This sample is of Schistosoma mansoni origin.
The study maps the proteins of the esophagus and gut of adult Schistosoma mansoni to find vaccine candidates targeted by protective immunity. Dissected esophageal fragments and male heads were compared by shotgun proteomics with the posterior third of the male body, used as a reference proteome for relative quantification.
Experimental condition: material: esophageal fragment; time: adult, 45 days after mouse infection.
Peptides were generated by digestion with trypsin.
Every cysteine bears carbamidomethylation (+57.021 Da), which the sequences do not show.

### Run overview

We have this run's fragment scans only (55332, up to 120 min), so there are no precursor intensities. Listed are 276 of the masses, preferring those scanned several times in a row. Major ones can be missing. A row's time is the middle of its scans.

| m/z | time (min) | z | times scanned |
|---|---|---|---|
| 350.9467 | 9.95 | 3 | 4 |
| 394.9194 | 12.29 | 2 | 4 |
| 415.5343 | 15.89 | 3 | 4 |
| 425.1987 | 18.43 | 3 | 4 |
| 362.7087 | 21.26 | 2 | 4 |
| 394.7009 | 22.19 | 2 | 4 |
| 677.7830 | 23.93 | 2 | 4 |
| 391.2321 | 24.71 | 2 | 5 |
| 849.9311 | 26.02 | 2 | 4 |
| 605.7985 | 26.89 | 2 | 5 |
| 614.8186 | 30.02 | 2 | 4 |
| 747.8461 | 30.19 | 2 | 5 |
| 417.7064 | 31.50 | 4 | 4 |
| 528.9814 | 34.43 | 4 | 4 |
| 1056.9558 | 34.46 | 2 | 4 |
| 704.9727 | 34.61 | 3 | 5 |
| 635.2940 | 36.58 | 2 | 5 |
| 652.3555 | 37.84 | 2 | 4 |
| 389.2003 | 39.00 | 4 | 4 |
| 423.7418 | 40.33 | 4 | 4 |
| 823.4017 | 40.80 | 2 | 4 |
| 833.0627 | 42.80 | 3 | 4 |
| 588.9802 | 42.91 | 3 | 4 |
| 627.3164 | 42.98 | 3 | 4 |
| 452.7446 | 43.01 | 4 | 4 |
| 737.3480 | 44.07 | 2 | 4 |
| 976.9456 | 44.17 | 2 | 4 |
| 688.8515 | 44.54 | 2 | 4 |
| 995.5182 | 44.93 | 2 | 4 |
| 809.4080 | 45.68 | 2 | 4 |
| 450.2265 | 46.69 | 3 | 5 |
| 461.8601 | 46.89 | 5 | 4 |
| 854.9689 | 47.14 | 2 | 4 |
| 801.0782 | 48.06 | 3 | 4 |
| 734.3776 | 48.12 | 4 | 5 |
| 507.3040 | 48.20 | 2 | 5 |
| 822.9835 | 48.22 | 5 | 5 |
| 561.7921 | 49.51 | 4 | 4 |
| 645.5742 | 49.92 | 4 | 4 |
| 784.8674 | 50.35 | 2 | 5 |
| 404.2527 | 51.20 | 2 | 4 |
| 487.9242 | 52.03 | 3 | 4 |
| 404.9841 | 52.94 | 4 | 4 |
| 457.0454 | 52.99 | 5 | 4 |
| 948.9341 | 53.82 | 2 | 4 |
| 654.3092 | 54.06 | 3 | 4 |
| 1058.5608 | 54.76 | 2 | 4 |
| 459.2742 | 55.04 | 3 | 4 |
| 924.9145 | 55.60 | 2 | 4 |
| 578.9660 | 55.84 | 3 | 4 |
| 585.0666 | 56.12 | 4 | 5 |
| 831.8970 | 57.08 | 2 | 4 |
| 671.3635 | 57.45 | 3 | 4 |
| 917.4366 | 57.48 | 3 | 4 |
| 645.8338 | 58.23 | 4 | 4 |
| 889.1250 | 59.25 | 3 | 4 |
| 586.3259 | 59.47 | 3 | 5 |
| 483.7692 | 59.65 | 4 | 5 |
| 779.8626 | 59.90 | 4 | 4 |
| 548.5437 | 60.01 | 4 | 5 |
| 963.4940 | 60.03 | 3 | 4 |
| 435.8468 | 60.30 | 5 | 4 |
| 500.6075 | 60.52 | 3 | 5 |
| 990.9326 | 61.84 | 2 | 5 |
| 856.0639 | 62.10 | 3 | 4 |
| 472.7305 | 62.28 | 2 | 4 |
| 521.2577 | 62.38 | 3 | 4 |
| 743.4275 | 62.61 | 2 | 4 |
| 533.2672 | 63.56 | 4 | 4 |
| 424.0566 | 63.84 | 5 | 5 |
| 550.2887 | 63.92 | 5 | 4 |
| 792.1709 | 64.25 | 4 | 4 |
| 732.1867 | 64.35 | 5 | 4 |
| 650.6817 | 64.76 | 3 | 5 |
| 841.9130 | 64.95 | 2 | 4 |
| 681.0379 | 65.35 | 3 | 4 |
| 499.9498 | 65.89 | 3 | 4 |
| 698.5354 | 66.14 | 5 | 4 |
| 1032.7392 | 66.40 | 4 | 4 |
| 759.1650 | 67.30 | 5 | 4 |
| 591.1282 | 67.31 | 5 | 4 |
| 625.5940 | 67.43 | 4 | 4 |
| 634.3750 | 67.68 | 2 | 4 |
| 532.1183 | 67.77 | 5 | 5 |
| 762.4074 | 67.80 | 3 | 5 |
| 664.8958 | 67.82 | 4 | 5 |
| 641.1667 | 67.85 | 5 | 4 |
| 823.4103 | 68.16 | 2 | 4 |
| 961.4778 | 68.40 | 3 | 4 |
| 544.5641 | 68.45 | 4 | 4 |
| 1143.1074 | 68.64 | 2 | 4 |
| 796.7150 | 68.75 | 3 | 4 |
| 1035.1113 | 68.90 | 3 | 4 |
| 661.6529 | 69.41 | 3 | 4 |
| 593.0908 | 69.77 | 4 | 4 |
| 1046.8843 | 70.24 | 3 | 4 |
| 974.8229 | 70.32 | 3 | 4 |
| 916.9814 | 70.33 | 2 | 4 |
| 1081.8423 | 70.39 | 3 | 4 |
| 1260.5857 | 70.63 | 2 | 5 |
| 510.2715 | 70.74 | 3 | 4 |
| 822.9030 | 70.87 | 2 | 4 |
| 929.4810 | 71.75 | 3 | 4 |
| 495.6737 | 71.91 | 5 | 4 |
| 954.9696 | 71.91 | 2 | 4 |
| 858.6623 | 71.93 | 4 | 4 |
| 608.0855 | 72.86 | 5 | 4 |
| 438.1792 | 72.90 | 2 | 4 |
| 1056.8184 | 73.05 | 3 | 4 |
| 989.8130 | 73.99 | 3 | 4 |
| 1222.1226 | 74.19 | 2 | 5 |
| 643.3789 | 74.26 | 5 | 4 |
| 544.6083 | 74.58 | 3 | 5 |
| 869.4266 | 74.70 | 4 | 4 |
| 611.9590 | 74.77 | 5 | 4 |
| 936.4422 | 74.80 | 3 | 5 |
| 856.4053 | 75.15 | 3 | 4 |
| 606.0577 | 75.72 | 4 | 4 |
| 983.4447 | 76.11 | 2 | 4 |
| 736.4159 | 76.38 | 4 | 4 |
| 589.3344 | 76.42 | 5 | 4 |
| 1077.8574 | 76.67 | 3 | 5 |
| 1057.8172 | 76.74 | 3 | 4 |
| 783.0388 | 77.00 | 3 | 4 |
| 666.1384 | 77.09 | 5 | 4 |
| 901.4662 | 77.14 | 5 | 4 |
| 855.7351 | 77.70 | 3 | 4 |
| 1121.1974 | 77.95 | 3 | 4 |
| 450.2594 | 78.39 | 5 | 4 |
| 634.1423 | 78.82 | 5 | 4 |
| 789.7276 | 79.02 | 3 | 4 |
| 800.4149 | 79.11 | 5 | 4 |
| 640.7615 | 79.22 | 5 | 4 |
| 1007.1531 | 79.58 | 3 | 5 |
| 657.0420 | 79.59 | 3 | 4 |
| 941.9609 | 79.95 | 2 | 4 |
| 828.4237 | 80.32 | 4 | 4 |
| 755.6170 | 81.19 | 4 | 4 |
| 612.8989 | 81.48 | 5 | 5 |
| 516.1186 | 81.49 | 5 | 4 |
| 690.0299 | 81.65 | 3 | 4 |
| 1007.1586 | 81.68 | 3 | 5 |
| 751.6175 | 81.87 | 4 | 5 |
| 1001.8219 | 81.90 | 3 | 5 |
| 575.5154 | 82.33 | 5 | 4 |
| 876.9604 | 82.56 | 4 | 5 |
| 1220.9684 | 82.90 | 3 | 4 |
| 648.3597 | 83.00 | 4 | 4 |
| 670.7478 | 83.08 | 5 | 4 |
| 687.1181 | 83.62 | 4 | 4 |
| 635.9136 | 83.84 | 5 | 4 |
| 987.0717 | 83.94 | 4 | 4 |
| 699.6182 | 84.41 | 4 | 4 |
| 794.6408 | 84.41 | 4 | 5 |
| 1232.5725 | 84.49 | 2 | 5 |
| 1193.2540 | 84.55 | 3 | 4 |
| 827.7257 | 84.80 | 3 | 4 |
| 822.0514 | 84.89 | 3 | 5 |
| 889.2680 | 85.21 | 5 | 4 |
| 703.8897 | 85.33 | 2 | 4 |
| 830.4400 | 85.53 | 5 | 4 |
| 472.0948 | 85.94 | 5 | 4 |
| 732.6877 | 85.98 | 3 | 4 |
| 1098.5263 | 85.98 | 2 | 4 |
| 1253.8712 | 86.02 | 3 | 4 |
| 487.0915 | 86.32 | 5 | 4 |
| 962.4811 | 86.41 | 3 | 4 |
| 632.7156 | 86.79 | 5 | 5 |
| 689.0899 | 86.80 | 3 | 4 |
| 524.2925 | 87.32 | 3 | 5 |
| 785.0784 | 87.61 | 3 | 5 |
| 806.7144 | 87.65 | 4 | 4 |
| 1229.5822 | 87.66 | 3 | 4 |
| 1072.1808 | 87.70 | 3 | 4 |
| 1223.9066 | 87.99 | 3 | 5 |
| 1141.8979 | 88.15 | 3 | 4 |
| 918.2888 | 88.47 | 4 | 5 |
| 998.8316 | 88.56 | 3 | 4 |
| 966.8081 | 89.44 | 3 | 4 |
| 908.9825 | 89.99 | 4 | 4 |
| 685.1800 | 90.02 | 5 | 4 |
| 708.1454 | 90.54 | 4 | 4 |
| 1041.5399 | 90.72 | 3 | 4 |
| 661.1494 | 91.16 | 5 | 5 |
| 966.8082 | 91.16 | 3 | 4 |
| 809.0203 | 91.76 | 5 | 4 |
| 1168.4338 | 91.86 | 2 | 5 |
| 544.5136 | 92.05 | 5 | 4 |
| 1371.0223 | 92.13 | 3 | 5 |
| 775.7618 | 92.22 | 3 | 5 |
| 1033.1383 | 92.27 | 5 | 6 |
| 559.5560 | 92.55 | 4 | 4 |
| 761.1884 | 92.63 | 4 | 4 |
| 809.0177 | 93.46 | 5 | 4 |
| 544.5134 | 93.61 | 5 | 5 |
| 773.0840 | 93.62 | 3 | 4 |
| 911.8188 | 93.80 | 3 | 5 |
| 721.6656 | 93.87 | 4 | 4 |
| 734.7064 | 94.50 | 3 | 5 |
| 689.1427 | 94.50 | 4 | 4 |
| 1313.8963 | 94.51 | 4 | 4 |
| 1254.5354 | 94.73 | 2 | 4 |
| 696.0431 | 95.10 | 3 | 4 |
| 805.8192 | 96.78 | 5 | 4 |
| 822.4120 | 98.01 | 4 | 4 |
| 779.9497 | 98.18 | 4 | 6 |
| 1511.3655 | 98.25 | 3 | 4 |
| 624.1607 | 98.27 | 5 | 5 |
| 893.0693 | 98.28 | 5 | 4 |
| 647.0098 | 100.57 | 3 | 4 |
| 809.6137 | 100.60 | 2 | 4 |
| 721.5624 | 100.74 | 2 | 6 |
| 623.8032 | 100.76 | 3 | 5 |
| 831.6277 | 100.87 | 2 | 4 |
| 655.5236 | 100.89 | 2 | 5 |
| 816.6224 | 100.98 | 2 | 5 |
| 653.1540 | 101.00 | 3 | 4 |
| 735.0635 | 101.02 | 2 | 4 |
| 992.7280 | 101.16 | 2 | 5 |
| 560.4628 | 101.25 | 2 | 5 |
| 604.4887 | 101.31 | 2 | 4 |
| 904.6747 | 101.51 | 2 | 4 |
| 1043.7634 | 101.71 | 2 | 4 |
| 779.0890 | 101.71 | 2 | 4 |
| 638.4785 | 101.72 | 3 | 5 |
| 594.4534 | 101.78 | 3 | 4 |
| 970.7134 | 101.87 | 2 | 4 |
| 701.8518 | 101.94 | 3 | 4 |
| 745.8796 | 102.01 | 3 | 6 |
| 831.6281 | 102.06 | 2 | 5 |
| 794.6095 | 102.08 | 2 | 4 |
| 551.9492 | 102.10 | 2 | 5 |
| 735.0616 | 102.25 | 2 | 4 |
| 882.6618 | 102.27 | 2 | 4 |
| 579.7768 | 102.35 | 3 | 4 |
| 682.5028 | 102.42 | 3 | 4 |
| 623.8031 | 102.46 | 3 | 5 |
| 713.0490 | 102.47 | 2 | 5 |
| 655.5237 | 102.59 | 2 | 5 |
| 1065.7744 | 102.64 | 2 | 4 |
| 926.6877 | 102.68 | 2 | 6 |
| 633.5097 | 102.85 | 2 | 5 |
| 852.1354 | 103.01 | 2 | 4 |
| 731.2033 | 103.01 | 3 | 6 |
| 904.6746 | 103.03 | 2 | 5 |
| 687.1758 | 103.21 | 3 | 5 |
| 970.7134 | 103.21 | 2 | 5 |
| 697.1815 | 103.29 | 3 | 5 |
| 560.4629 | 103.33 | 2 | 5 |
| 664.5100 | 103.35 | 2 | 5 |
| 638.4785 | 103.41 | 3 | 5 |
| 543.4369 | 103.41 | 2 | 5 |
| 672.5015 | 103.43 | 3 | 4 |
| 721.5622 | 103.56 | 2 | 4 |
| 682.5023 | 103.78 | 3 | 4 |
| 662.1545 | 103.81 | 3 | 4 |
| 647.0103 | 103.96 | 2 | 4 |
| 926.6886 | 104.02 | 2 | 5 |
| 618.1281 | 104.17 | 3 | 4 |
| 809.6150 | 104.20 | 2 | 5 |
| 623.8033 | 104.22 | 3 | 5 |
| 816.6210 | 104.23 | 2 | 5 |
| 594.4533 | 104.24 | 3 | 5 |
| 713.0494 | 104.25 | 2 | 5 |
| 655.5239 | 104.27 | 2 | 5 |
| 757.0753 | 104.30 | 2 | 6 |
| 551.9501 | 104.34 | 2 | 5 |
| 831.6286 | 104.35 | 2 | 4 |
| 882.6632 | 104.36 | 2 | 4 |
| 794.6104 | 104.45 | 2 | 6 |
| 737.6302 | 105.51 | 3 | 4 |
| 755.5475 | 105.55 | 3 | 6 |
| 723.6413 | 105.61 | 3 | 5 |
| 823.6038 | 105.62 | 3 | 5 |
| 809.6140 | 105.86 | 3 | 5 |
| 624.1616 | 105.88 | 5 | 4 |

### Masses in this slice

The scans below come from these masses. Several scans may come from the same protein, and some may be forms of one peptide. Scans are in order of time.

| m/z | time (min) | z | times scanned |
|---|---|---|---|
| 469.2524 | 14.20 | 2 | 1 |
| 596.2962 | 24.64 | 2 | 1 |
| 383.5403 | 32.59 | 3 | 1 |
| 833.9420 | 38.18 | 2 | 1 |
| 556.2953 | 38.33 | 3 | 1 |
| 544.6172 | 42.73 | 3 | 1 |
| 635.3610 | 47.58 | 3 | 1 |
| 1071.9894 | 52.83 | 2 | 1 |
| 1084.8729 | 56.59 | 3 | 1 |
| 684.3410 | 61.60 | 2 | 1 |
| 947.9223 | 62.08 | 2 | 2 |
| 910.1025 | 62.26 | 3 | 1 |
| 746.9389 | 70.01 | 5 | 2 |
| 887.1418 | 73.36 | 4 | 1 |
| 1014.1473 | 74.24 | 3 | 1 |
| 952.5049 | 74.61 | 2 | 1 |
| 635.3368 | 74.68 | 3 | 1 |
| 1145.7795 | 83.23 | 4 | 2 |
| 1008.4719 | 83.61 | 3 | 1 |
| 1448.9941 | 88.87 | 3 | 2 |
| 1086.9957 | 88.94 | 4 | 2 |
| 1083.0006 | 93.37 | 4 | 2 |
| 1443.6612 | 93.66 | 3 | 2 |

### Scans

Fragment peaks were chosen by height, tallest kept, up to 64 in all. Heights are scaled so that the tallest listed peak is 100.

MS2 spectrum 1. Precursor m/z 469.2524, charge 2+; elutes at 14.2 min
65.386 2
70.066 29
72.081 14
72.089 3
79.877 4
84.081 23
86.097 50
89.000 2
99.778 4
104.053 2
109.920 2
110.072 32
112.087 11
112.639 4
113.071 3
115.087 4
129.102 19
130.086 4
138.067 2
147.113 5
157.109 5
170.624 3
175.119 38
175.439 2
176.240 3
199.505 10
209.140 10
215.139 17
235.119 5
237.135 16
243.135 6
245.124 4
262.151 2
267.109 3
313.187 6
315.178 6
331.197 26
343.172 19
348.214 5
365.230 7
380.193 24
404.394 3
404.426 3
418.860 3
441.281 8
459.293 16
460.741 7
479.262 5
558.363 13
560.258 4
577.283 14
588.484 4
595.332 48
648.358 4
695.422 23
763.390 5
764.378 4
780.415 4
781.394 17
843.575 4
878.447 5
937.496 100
Candidate peptides:
1. RGEPHVSR [0.99]
Protein: Serine/threonine-protein phosphatase (C1LZY9)
Assigned peaks:
- y1, 175.119
- y2, 262.151
- y5, 595.332
- y7, 781.394
- b3, 343.172
- b5, 577.283
- b7, 763.390
- y1-H2O, 157.109
- y2-NH3, 245.124
- y7-NH3, 764.378
- b5-NH3, 560.258
- a3, 315.178
- precursor-NH3²⁺, 460.741
- precursor, 937.496
- imm. P, 70.066
- imm. V, 72.081
- imm. H, 110.072
- imm. R-NH3, 112.087
Further peaks fit a co-eluting peptide: IEHVKPSK (2+, m/z 469.28): y1 147.113, b2 243.135, y3 331.197, b3 380.193, y4 459.293, b4 479.262, y5 558.363, y6 695.422

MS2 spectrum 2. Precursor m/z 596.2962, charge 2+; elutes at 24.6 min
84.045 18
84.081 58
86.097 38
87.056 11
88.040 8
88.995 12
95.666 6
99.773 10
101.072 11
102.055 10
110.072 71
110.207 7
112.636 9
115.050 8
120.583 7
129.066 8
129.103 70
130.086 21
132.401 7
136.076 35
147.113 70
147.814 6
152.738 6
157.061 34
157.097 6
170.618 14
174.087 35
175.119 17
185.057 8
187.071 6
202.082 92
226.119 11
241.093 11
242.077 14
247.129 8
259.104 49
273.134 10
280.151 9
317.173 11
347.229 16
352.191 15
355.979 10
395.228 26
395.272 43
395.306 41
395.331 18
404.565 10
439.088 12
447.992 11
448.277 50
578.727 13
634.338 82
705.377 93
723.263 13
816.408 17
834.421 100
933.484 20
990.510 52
Candidate peptides:
1. NSGVEAGETSIK [0.99]
Protein: Ornithine aminotransferase (A7UAX6)
Assigned peaks:
- y1, 147.113
- y3, 347.229
- y4, 448.277
- y6, 634.338
- y7, 705.377
- y8, 834.421
- y9, 933.484
- y10, 990.510
- b2, 202.082
- b3, 259.104
- y1-H2O, 129.103
- y1-NH3, 130.086
- y8-H2O, 816.408
- b2-NH3, 185.057
- b3-H2O, 241.093
- b3-NH3, 242.077
- a1, 87.056
- a2, 174.087
- int(AG-CO), 101.072
- int(AG), 129.066
- int(GV), 157.097
- int(GE), 187.071
- imm. E-H2O, 84.045
- imm. K-NH3, 84.081
- imm. L/I, 86.097
- imm. E, 102.055

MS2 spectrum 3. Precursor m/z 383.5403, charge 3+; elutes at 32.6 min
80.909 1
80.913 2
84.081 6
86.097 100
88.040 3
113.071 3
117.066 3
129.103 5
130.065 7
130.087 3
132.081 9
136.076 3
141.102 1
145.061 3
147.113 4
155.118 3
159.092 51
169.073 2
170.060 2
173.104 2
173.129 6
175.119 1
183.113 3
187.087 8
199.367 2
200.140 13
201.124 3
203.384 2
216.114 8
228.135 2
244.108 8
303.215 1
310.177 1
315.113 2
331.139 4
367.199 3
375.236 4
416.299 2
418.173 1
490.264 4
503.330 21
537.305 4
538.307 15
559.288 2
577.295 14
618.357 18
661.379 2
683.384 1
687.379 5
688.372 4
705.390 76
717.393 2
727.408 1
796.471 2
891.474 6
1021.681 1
Candidate peptides:
1. ISGWSDSLRK [0.99]
Protein: a variant or close relative of Ornithine aminotransferase (A7UAX6)
Assigned peaks:
- y1, 147.113
- y2, 303.215
- y3, 416.299
- y4, 503.330
- y5, 618.357
- y6, 705.390
- y7, 891.474
- b2, 201.124
- y1-H2O, 129.103
- y1-NH3, 130.087
- y3-NH3²⁺, 200.140
- y6-H2O, 687.379
- b2-H2O, 183.113
- a2, 173.129
- int(SG-CO), 117.066
- int(SG), 145.061
- int(GW-CO), 216.114
- int(GW), 244.108
- int(SGW), 331.139
- int(SGWS), 418.173
- imm. K-NH3, 84.081
- imm. L/I, 86.097
- imm. D, 88.040
- imm. W, 159.092

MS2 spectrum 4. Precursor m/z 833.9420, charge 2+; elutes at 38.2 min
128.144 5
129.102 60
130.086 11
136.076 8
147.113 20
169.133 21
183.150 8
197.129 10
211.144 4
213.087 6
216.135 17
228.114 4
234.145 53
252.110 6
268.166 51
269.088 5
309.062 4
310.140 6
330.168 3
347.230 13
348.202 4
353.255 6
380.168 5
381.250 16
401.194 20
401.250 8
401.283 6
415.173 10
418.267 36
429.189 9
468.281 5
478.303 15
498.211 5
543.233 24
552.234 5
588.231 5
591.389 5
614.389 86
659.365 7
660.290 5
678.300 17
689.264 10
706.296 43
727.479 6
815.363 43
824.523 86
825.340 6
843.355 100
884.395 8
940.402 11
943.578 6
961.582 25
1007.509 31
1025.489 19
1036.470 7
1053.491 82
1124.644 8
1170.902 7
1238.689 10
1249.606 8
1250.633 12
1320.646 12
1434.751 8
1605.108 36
Candidate peptides:
1. YGAHNYHPLPVALSK [0.99]
Protein: Ornithine aminotransferase (A7UAX6)
Assigned peaks:
- y1, 147.113
- y2, 234.145
- y3, 347.230
- y4, 418.267
- y6, 614.389
- y7, 727.479
- y8, 824.523
- y9, 961.582
- y10, 1124.644
- y11, 1238.689
- b4, 429.189
- b5, 543.233
- b6, 706.296
- b7, 843.355
- b8, 940.402
- b9, 1053.491
- b11, 1249.606
- b12, 1320.646
- y1-H2O, 129.102
- y1-NH3, 130.086
- y2-H2O, 216.135
- y9-H2O, 943.578
- b6-NH3, 689.264
- b7-H2O, 825.340
- b9-NH3, 1036.470
- a4, 401.194
- a6, 678.300
- a7, 815.363
- a9, 1025.489
- int(PV-CO), 169.133
- int(PL-CO), 183.150
- int(PV), 197.129
- int(PL), 211.144
- int(HN), 252.110
- int(PVA), 268.166
- int(HPL), 348.202
- int(GAHN), 380.168
- int(LPVA), 381.250
- int(HNY), 415.173
- int(PVALS), 468.281
- int(PLPVA), 478.303
- int(HNYH), 552.234
- int(PLPVAL), 591.389
- imm. Y, 136.076

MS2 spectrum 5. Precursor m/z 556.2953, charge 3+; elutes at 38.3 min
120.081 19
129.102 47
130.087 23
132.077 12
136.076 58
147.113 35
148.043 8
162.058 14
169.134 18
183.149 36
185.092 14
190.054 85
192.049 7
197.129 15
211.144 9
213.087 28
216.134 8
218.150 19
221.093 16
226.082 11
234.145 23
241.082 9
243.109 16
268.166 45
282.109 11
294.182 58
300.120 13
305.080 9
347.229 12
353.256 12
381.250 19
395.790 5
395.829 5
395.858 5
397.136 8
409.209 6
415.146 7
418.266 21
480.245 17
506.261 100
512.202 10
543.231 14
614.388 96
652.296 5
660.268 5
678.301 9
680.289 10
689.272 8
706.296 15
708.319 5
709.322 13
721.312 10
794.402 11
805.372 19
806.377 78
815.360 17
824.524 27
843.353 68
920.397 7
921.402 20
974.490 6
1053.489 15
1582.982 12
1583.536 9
Same neutral mass as scan 4, at another charge and at about the same time. The peaks in common include scan 4's b7, b9, y1, y2, y3, y4, y6 and y8.
Candidate peptides:
1. YGAHNYHPLPVALSK [0.99]
Protein: Ornithine aminotransferase (A7UAX6)
Assigned peaks:
- y1, 147.113
- y2, 234.145
- y3, 347.229
- y4, 418.266
- y6, 614.388
- y8, 824.524
- b2, 221.093
- b5, 543.231
- b6, 706.296
- b7, 843.353
- b9, 1053.489
- y1-H2O, 129.102
- y1-NH3, 130.087
- y2-H2O, 216.134
- b6-NH3, 689.272
- a6, 678.301
- a7, 815.360
- int(PVA), 268.166
- int(LPVA), 381.250
- imm. Y, 136.076

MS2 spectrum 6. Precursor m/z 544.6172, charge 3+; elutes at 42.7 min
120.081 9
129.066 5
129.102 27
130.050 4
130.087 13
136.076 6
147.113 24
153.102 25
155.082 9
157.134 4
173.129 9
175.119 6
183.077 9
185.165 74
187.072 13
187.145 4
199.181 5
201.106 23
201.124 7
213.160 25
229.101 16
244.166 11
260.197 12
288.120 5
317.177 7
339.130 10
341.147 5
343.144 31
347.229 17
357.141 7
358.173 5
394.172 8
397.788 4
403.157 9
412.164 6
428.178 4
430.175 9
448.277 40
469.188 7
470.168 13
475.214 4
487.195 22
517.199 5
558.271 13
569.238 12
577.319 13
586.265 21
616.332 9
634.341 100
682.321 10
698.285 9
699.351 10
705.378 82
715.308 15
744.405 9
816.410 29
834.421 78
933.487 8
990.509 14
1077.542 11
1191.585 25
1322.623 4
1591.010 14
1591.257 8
Compared with scan 2, the neutral mass is about 440.25 Da heavier. Shared peaks include that scan's y1, y3, y4, y6, y7, y8, y9 and y10. Moved by the same mass: that scan's b3 to 699.351 (b7 here).
Candidate peptides:
1. VLPMNSGVEAGETSIK [0.99]
Protein: Ornithine aminotransferase (A7UAX6)
Assigned peaks:
- y1, 147.113
- y2, 260.197
- y3, 347.229
- y4, 448.277
- y5, 577.319
- y6, 634.341
- y7, 705.378
- y8, 834.421
- y9, 933.487
- y10, 990.509
- y11, 1077.542
- y12, 1191.585
- y13, 1322.623
- b2, 213.160
- b7, 699.351
- y1-H2O, 129.102
- y1-NH3, 130.087
- y6-H2O, 616.332
- y8-H2O, 816.410
- b7-NH3, 682.321
- a2, 185.165
- int(AG), 129.066
- int(SI-CO), 173.129
- int(GE), 187.072
- int(PM-CO), 201.106
- int(SI), 201.124
- int(PM), 229.101
- int(GET), 288.120
- int(PMN), 343.144
- int(NSGV), 358.173
- int(PMNS), 430.175
- int(PMNSG), 487.195
- int(PMNSGV), 586.265

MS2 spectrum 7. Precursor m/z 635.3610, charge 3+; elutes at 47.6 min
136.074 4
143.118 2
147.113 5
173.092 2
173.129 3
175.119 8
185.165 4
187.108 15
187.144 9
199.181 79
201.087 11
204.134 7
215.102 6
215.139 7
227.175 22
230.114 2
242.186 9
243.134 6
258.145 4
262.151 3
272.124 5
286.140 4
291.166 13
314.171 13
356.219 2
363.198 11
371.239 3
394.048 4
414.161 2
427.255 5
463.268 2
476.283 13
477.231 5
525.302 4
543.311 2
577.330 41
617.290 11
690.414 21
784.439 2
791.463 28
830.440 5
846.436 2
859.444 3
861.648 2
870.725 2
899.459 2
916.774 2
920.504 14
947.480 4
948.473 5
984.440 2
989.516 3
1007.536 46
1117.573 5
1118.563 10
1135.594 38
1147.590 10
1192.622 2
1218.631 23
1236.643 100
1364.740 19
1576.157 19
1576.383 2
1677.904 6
Candidate peptides:
1. IIEALKTQSETLTLTSR [0.99]
Protein: Ornithine aminotransferase (A7UAX6)
Assigned peaks:
- y1, 175.119
- y2, 262.151
- y3, 363.198
- y4, 476.283
- y5, 577.330
- y6, 690.414
- y7, 791.463
- y8, 920.504
- y9, 1007.536
- y10, 1135.594
- y11, 1236.643
- y12, 1364.740
- y15, 1677.904
- b2, 227.175
- b3, 356.219
- b4, 427.255
- y10-NH3, 1118.563
- y11-H2O, 1218.631
- a2, 199.181
- int(EA-CO), 173.092
- int(TL-CO), 187.144
- int(EA), 201.087
- int(TL), 215.139
- int(TQ), 230.114
- int(LK), 242.186
- int(IE), 243.134
- int(IEA), 314.171

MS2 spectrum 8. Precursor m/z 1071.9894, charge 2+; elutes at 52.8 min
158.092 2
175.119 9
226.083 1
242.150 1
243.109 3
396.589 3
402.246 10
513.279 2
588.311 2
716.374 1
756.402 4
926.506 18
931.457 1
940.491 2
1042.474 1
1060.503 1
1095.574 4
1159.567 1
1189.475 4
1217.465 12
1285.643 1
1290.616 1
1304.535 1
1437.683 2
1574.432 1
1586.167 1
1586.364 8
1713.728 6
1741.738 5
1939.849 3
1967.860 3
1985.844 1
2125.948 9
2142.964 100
Candidate peptides:
1. NQNTCAFMVEPIQGEAGVR + a sodium ion in place of a proton (+21.982 Da) (site open) [0.40]
Protein: Ornithine aminotransferase (A7UAX6), if the peptide is right
Assigned peaks:
- y1, 175.119
- y4, 402.246
- y6, 588.311
- y7, 716.374
- y9, 926.506
- b2, 243.109
- b10, 1217.465
- b15, 1741.738
- y1-NH3, 158.092
- y5-H2O, 513.279
- y10-NH3, 1060.503
- y11-NH3, 1159.567
- y12-NH3, 1290.616
- y13-NH3, 1437.683
- b2-NH3, 226.083
- a10, 1189.475
- a15, 1713.728
- precursor, 2142.964

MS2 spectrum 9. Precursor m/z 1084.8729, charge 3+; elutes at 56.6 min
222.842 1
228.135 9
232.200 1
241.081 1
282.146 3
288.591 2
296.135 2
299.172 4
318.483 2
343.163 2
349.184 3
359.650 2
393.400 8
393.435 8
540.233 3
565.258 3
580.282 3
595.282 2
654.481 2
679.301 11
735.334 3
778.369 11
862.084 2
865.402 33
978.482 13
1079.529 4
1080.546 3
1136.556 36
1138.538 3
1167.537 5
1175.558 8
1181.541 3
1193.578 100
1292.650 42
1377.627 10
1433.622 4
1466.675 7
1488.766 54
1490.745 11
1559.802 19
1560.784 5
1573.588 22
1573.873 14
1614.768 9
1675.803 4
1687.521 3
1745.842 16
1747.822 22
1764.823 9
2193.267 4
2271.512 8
Candidate peptides:
1. QVAEENSLEVSHAIADAPVVGGTLSVNSESSR [0.90]
Protein: Charged multivesicular body protein 1a (A0A3Q0KG83)
Assigned peaks:
- y3, 349.184
- y5, 565.258
- y6, 679.301
- y7, 778.369
- y8, 865.402
- y9, 978.482
- y10, 1079.529
- y11, 1136.556
- y12, 1193.578
- y13, 1292.650
- y15, 1488.766
- y16, 1559.802
- b2, 228.135
- b3, 299.172
- b17, 1764.823
- y12-H2O, 1175.558
- b3-NH3, 282.146
- b5-NH3, 540.233
- b13-NH3, 1377.627
- b16-H2O, 1675.803
- b17-NH3, 1747.822
- int(SHA), 296.135

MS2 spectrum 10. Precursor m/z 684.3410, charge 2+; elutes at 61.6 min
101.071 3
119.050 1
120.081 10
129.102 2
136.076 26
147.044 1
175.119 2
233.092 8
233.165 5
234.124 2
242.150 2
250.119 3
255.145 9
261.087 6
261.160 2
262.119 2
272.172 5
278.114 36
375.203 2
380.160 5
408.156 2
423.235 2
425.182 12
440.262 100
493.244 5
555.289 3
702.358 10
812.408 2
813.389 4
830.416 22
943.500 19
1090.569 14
Candidate peptides:
1. YNFLQFDPAPR [0.99]
Protein: Serine/threonine-protein phosphatase (C1LZY9)
Assigned peaks:
- y1, 175.119
- y2, 272.172
- y4, 440.262
- y5, 555.289
- y6, 702.358
- y7, 830.416
- y8, 943.500
- y9, 1090.569
- b2, 278.114
- b3, 425.182
- b6, 813.389
- y2-NH3, 255.145
- y4-NH3, 423.235
- y7-H2O, 812.408
- b2-NH3, 261.087
- b3-NH3, 408.156
- a2, 250.119
- int(FL-CO), 233.165
- int(NF-CO), 234.124
- int(LQ), 242.150
- int(FL), 261.160
- int(NF), 262.119
- int(NFL), 375.203
- imm. Q, 101.071
- imm. F, 120.081
- imm. Y, 136.076

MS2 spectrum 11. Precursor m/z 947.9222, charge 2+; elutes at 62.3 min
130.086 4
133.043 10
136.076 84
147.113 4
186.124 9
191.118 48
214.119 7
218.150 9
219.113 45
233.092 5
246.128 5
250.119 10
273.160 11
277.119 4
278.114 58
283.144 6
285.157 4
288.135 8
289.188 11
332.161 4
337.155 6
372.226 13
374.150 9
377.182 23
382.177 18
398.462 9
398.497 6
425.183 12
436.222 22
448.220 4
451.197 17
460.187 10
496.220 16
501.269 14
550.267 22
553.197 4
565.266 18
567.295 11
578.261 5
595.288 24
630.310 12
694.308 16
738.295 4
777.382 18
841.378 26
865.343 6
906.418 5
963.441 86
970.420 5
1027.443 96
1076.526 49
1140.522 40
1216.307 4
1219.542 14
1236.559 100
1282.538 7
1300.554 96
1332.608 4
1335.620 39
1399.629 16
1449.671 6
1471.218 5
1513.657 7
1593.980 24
Candidate peptides:
1. AFYNVCLGEFEEM(ox)AAK [0.99]
Protein: Ornithine aminotransferase (A7UAX6)
Assigned peaks:
- y1, 147.113
- y2, 218.150
- y3, 289.188
- y4, 436.222
- y5, 565.266
- y6, 694.308
- y7, 841.378
- y8, 970.420
- y9, 1027.443
- y10, 1140.522
- y11, 1300.554
- y12, 1399.629
- y13, 1513.657
- b2, 219.113
- b3, 382.177
- b4, 496.220
- b5, 595.288
- y1-NH3, 130.086
- y4-CH4SO, 372.226
- y5-CH4SO, 501.269
- y6-CH4SO, 630.310
- y7-CH4SO, 777.382
- y8-CH4SO, 906.418
- y9-CH4SO, 963.441
- y10-CH4SO, 1076.526
- y11-CH4SO, 1236.559
- y11-H2O, 1282.538
- y12-CH4SO, 1335.620
- y13-CH4SO, 1449.671
- b5-NH3, 578.261
- b6-NH3, 738.295
- a2, 191.118
- a5, 567.295
- int(NV-CO), 186.124
- int(NV), 214.119
- int(YN-CO), 250.119
- int(EF), 277.119
- int(YN), 278.114
- int(NVC), 374.150
- int(YNV), 377.182
- int(FYN), 425.183
- int(CLGE), 460.187
- int(FEEM(ox)), 553.197
- imm. C(cam), 133.043
- imm. Y, 136.076

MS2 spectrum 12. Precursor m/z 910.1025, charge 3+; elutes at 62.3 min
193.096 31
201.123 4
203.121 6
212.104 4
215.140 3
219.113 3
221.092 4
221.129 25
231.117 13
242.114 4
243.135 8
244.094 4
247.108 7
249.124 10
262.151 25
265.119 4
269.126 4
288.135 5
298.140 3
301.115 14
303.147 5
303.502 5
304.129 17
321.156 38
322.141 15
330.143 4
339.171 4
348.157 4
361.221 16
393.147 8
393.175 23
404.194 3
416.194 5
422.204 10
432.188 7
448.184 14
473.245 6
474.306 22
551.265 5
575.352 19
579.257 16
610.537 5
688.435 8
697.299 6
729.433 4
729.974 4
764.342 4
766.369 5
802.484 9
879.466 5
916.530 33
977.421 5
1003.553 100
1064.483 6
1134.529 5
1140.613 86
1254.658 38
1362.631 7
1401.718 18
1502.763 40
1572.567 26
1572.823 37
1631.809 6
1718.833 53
Candidate peptides:
1. GAGYTFGQDISETFNHSNNLTLVSR [0.99]
Protein: Serine/threonine-protein phosphatase (C1LZY9)
Assigned peaks:
- y2, 262.151
- y3, 361.221
- y4, 474.306
- y5, 575.352
- y6, 688.435
- y7, 802.484
- y8, 916.530
- y9, 1003.553
- y10, 1140.613
- y11, 1254.658
- y12, 1401.718
- y13, 1502.763
- y14, 1631.809
- y15, 1718.833
- b5-H2O, 432.188
- b6-H2O, 579.257
- b8-H2O, 764.342
- int(GY-CO), 193.096
- int(IS), 201.123
- int(LT), 215.140
- int(GY), 221.092
- int(TF-CO), 221.129
- int(QD), 244.094
- int(YT-H2O), 247.108
- int(TF), 249.124
- int(YT), 265.119
- int(GQD), 301.115
- int(GYT-H2O), 304.129
- int(GYT), 322.141
- int(AGYT), 393.175
- int(FGQD), 448.184

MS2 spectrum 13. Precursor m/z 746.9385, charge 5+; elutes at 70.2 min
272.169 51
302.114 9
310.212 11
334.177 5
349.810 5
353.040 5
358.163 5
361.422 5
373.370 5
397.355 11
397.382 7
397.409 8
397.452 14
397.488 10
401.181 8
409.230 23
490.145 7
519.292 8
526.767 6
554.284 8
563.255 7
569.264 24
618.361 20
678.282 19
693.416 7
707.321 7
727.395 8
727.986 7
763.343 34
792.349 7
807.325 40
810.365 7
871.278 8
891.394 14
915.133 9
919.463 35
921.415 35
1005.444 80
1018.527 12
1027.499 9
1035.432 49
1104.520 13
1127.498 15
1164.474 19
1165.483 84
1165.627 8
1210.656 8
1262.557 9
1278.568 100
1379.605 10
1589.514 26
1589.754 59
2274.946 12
Candidate peptides:
1. GKGIYVWDVEGNCYMDFLSAYSAVNQGHCHPR [0.90]
Protein: Ornithine aminotransferase (A7UAX6)
Assigned peaks:
- y2, 272.169
- y3, 409.230
- y4, 569.264
- y6, 763.343
- y7, 891.394
- y8, 1005.444
- y9, 1104.520
- y11, 1262.557
- y14²⁺, 792.349
- b5, 519.292
- b6, 618.361
- b8, 919.463
- b9, 1018.527
- b22²⁺, 1278.568
- int(WD), 302.114
- int(GIY), 334.177
- int(VWD), 401.181

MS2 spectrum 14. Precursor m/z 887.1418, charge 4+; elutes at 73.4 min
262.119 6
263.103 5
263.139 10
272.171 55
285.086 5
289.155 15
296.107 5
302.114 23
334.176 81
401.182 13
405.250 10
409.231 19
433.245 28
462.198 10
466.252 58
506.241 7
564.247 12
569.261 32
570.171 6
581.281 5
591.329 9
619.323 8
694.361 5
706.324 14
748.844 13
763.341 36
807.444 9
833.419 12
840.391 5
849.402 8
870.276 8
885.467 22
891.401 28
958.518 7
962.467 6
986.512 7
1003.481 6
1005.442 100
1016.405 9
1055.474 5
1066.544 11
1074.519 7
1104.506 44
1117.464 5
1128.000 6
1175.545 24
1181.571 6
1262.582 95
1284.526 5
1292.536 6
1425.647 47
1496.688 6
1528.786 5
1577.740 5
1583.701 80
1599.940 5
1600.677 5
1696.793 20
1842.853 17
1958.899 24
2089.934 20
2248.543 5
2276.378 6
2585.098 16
Against scan 13, this peptide measures about 185.12 Da lighter. The peaks in common include scan 13's y2, y3, y4, y6, y7, y8, y9 and y11. Shifted by that mass: scan 13's b5 to 334.176 (b3 here), b6 to 433.245 (b4 here), b9 to 833.419 (b7 here).
Candidate peptides:
1. GIYVWDVEGNCYMDFLSAYSAVNQGHCHPR [0.99]
Protein: Ornithine aminotransferase (A7UAX6)
Assigned peaks:
- y2, 272.171
- y3, 409.231
- y4, 569.261
- y5, 706.324
- y6, 763.341
- y7, 891.401
- y8, 1005.442
- y9, 1104.506
- y10, 1175.545
- y11, 1262.582
- y12, 1425.647
- y13, 1496.688
- y13²⁺, 748.844
- y14, 1583.701
- y15, 1696.793
- y17, 1958.899
- y18, 2089.934
- y22²⁺, 1292.536
- b3, 334.176
- b4, 433.245
- b5, 619.323
- b7, 833.419
- b8, 962.467
- y15-NH3²⁺, 840.391
- a4, 405.250
- a5, 591.329
- int(DF), 263.103
- int(YV), 263.139
- int(WD), 302.114
- int(VWD), 401.182
- int(YVWD), 564.247
- int(CYMD), 570.171
Further peaks fit a co-eluting peptide: TFFNIFTAAAGPGNADCVILDPHGR (3+, m/z 887.77): y4 466.252, y5 581.281, y6 694.361, y7 807.444, y9 1066.544, y10 1181.571, y15 1577.740

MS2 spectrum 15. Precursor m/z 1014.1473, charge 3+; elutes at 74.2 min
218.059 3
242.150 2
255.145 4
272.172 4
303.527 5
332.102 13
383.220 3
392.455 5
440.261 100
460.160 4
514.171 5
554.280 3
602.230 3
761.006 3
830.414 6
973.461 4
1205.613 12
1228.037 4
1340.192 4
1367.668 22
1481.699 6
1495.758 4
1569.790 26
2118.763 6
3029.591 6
Compared with scan 10, the neutral mass is about 1672.75 Da heavier. Recurring here: that scan's y2, y4 and y7.
Candidate peptides:
1. CGNQAALMELDDNLKYNFLQFDPAPR [0.90]
Protein: Serine/threonine-protein phosphatase (C1LZY9)
Assigned peaks:
- y2, 272.172
- y4, 440.261
- y7, 830.414
- y11, 1367.668
- y12, 1495.758
- b2, 218.059
- b3, 332.102
- b4, 460.160
- b6, 602.230
- y2-NH3, 255.145
- b5-NH3, 514.171
- int(LQ), 242.150

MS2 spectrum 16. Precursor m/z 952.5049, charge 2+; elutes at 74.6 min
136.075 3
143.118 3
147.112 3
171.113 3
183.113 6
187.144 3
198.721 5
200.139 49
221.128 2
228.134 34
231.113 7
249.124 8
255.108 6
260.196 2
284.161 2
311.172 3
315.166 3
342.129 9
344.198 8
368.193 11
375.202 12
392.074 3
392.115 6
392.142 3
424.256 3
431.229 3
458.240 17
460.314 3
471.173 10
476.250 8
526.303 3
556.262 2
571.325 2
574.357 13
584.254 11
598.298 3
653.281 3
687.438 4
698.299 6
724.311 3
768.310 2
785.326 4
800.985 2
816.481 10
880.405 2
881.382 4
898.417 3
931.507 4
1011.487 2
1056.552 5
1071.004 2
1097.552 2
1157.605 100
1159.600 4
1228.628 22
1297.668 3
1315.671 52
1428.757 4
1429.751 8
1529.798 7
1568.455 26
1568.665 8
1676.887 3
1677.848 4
Candidate peptides:
1. NIFTLSAPEDEINSLIK [0.99]
Protein: Charged multivesicular body protein 1a (A0A3Q0KG83)
Assigned peaks:
- y1, 147.112
- y2, 260.196
- y4, 460.314
- y5, 574.357
- y6, 687.438
- y7, 816.481
- y8, 931.507
- y10, 1157.605
- y11, 1228.628
- y12, 1315.671
- y13, 1428.757
- y14, 1529.798
- y15, 1676.887
- b2, 228.134
- b3, 375.202
- b4, 476.250
- y12-H2O, 1297.668
- b4-H2O, 458.240
- b5-H2O, 571.325
- a2, 200.139
- int(FT-CO), 221.128
- int(FT-H2O), 231.113
- int(FT), 249.124
- int(INS), 315.166
- int(PED), 342.129
- int(PEDE), 471.173
- int(PEDEI), 584.254
- int(PEDEIN), 698.299

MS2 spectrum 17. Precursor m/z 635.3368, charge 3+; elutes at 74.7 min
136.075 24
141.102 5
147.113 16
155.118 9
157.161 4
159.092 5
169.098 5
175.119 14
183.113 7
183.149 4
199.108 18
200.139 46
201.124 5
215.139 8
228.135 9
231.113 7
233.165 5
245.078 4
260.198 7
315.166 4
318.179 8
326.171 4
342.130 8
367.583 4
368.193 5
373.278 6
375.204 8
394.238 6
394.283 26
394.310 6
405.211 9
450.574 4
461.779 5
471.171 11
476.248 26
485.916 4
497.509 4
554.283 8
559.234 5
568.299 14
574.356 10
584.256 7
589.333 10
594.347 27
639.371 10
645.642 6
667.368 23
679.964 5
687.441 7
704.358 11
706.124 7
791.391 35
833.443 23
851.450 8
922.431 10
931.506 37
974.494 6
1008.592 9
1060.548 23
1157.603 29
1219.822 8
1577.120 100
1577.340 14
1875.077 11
The same neutral mass as scan 16, at another charge and at about the same time. Shared peaks include that scan's b3, b4, y1, y2, y5, y6, y8 and y10.
Candidate peptides:
1. NIFTLSAPEDEINSLIK [0.99]
Protein: Charged multivesicular body protein 1a (A0A3Q0KG83)
Assigned peaks:
- y1, 147.113
- y2, 260.198
- y3, 373.278
- y5, 574.356
- y6, 687.441
- y8, 931.506
- y9, 1060.548
- y10, 1157.603
- b2, 228.135
- b3, 375.204
- b4, 476.248
- b5, 589.333
- a2, 200.139
- int(INS), 315.166
- int(PED), 342.130
- int(PEDE), 471.171
- int(PEDEI), 584.256

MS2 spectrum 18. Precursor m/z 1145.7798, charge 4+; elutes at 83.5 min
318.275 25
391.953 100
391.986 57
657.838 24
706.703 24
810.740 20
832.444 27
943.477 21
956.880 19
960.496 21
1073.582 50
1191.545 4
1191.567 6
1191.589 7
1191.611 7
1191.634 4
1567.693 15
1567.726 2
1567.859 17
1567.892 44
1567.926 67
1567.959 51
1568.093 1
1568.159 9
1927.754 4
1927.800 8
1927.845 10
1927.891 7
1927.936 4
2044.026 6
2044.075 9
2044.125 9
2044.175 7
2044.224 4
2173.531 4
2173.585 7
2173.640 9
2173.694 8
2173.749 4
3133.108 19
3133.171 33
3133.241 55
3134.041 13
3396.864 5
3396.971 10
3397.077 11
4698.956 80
Candidate peptides: no reliable match

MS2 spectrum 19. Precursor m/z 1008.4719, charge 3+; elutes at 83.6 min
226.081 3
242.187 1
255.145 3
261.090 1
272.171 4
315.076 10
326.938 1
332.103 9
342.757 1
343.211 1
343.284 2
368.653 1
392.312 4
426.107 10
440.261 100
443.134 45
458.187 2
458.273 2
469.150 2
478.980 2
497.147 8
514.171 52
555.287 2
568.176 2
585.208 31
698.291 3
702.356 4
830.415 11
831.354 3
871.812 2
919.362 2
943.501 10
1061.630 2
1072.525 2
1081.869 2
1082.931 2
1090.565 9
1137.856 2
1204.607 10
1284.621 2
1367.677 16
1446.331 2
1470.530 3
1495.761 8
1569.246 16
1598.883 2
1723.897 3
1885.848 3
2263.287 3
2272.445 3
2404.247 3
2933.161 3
Compared with scan 15, the neutral mass is about 17.03 Da lighter. Recurring here: that scan's b3, y2, y4, y7, y11 and y12. Moved by the same mass: scan 15's b4 to 443.134, b6 to 585.208.
Candidate peptides:
1. CGNQ(-nh3)AALMELDDNLKYNFLQFDPAPR [0.55]
2. CGN(-nh3)QAALMELDDNLKYNFLQFDPAPR [0.20]
Protein: Serine/threonine-protein phosphatase (C1LZY9), if the peptide is right
Assigned peaks, taking the likeliest candidate:
- y2, 272.171
- y3, 343.211
- y4, 440.261
- y5, 555.287
- y6, 702.356
- y7, 830.415
- y8, 943.501
- y9, 1090.565
- y10, 1204.607
- y11, 1367.677
- y12, 1495.761
- b3, 332.103
- b4, 443.134
- b5, 514.171
- b6, 585.208
- b7, 698.291
- y2-NH3, 255.145
- b3-NH3, 315.076
- b4-NH3, 426.107
- b5-NH3, 497.147
- b6-NH3, 568.176
- int(NQ(-nh3)), 226.081
- int(LK), 242.187
- int(ME), 261.090
- int(LDDN), 458.187

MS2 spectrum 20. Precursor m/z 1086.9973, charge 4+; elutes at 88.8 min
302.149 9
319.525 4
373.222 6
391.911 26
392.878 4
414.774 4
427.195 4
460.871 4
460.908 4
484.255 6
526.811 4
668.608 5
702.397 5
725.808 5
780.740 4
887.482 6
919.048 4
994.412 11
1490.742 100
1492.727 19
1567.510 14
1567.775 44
Candidate peptides:
1. TLAACSSSTDPTCYSGFGPFM(ox)PGFVTVPYDDLNALEAELK [0.60]
Protein: Ornithine aminotransferase (A7UAX6), if the peptide is right
Assigned peaks:
- y6, 702.397
- y8, 887.482
- y13, 1490.742
- b10, 994.412
- int(FGP), 302.149

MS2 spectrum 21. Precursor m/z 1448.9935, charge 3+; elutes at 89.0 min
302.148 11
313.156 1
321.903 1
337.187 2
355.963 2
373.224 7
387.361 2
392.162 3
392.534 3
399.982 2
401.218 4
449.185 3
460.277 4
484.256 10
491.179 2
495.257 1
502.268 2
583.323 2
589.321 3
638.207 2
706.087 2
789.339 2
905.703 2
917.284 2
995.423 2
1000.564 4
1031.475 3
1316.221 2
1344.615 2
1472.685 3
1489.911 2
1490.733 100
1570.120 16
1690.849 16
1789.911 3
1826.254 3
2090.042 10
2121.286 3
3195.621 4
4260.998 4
Candidate peptides:
1. TLAACSSSTDPTCYSGFGPFM(ox)PGFVTVPYDDLNALEAELK [0.60]
Protein: Ornithine aminotransferase (A7UAX6), if the peptide is right
Assigned peaks:
- y4, 460.277
- y5, 589.321
- y9, 1000.564
- y13, 1490.733
- y15, 1690.849
- y16, 1789.911
- int(FGP), 302.148
- int(PFM(ox)), 392.162
- int(PGFV), 401.218
- int(GPFM(ox)), 449.185
- int(PYDD), 491.179
- int(PGFVT), 502.268

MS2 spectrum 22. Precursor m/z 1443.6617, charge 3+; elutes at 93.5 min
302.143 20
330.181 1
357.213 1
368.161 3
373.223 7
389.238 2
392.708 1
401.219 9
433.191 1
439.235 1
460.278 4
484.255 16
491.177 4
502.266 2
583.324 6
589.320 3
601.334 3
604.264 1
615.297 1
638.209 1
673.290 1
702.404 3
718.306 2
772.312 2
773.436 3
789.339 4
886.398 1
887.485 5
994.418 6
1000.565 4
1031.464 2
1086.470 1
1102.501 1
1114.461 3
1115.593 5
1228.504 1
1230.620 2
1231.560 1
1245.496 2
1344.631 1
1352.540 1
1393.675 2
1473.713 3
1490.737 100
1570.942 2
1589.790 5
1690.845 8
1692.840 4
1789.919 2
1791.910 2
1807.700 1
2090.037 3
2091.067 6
Candidate peptides:
1. TLAACSSSTDPTCYSGFGPFMPGFVTVPYDDLNALEAELK [0.90]
Protein: Ornithine aminotransferase (A7UAX6)
Assigned peaks:
- y3, 389.238
- y4, 460.278
- y5, 589.320
- y6, 702.404
- y7, 773.436
- y8, 887.485
- y9, 1000.565
- y10, 1115.593
- y11, 1230.620
- y12, 1393.675
- y13, 1490.737
- y14, 1589.790
- y15, 1690.845
- y16, 1789.919
- y19, 2091.067
- b4, 357.213
- b10, 994.418
- b13, 1352.540
- y13-NH3, 1473.713
- b7-H2O, 673.290
- int(PGFV), 401.219
- int(GPFM), 433.191
- int(PYDD), 491.177
- int(PGFVT), 502.266
- int(PGFVTV), 601.334
- int(PYDDL), 604.264
- int(PYDDLN), 718.306

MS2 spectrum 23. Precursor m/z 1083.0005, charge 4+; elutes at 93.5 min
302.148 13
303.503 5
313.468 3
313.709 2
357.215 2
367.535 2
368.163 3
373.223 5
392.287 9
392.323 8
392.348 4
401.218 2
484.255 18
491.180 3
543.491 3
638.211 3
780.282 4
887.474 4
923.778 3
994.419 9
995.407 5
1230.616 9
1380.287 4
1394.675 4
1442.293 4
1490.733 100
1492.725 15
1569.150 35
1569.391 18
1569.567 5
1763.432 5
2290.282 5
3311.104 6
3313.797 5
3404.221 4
Same neutral mass as scan 22, at another charge and at about the same time. Recurring here: that scan's b4, b10, y8, y11 and y13.
Candidate peptides:
1. TLAACSSSTDPTCYSGFGPFMPGFVTVPYDDLNALEAELK [0.60]
Protein: Ornithine aminotransferase (A7UAX6), if the peptide is right
Assigned peaks:
- y8, 887.474
- y11, 1230.616
- y13, 1490.733
- b4, 357.215
- b10, 994.419
- int(FGP), 302.148
- int(PGFV), 401.218

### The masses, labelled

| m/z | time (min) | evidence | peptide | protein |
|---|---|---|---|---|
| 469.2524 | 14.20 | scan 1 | RGEPHVSR | Serine/threonine-protein phosphatase (C1LZY9) |
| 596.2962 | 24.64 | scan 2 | NSGVEAGETSIK | Ornithine aminotransferase (A7UAX6) |
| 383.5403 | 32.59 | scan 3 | ISGWSDSLRK | a variant or close relative of Ornithine aminotransferase (A7UAX6) |
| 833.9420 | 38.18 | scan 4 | YGAHNYHPLPVALSK | Ornithine aminotransferase (A7UAX6) |
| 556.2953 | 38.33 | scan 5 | YGAHNYHPLPVALSK | Ornithine aminotransferase (A7UAX6) |
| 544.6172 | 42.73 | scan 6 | VLPMNSGVEAGETSIK | Ornithine aminotransferase (A7UAX6) |
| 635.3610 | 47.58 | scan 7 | IIEALKTQSETLTLTSR | Ornithine aminotransferase (A7UAX6) |
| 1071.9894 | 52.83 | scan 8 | NQNTCAFMVEPIQGEAGVR + a sodium ion in place of a proton (+21.982 Da) (site open) (only a guess) | Ornithine aminotransferase (A7UAX6), if the peptide is right |
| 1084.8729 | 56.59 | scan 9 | QVAEENSLEVSHAIADAPVVGGTLSVNSESSR | Charged multivesicular body protein 1a (A0A3Q0KG83) |
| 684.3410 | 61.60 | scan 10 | YNFLQFDPAPR | Serine/threonine-protein phosphatase (C1LZY9) |
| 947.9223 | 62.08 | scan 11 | AFYNVCLGEFEEM(ox)AAK | Ornithine aminotransferase (A7UAX6) |
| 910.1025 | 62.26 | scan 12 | GAGYTFGQDISETFNHSNNLTLVSR | Serine/threonine-protein phosphatase (C1LZY9) |
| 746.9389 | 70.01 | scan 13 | GKGIYVWDVEGNCYMDFLSAYSAVNQGHCHPR | Ornithine aminotransferase (A7UAX6) |
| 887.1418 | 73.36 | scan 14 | GIYVWDVEGNCYMDFLSAYSAVNQGHCHPR | Ornithine aminotransferase (A7UAX6) |
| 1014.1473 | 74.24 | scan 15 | CGNQAALMELDDNLKYNFLQFDPAPR | Serine/threonine-protein phosphatase (C1LZY9) |
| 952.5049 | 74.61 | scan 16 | NIFTLSAPEDEINSLIK | Charged multivesicular body protein 1a (A0A3Q0KG83) |
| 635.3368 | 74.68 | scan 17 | NIFTLSAPEDEINSLIK | Charged multivesicular body protein 1a (A0A3Q0KG83) |
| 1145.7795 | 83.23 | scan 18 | unknown | - |
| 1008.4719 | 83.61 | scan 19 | CGNQ(-nh3)AALMELDDNLKYNFLQFDPAPR (uncertain) | Serine/threonine-protein phosphatase (C1LZY9), if the peptide is right |
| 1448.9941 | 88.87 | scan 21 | TLAACSSSTDPTCYSGFGPFM(ox)PGFVTVPYDDLNALEAELK (uncertain) | Ornithine aminotransferase (A7UAX6), if the peptide is right |
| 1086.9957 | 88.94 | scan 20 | TLAACSSSTDPTCYSGFGPFM(ox)PGFVTVPYDDLNALEAELK (uncertain) | Ornithine aminotransferase (A7UAX6), if the peptide is right |
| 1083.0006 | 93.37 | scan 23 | TLAACSSSTDPTCYSGFGPFMPGFVTVPYDDLNALEAELK (uncertain) | Ornithine aminotransferase (A7UAX6), if the peptide is right |
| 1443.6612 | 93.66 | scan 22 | TLAACSSSTDPTCYSGFGPFMPGFVTVPYDDLNALEAELK | Ornithine aminotransferase (A7UAX6) |

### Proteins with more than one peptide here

- Scans 1, 10, 12 and 15: 4 peptides of Serine/threonine-protein phosphatase (C1LZY9). These scans cover residues 217-241 and 271-304 of its 311 residues. Scan 19 may belong here too.
- Scans 2, 3, 4, 5, 6, 7, 11, 13, 14 and 22: 9 peptides of Ornithine aminotransferase (A7UAX6) or of its close relatives. Scans 8, 20, 21 and 23 may belong here too.
- Scans 9, 16 and 17: 2 peptides of Charged multivesicular body protein 1a (A0A3Q0KG83). These scans cover residues 143-191 of its 212 residues.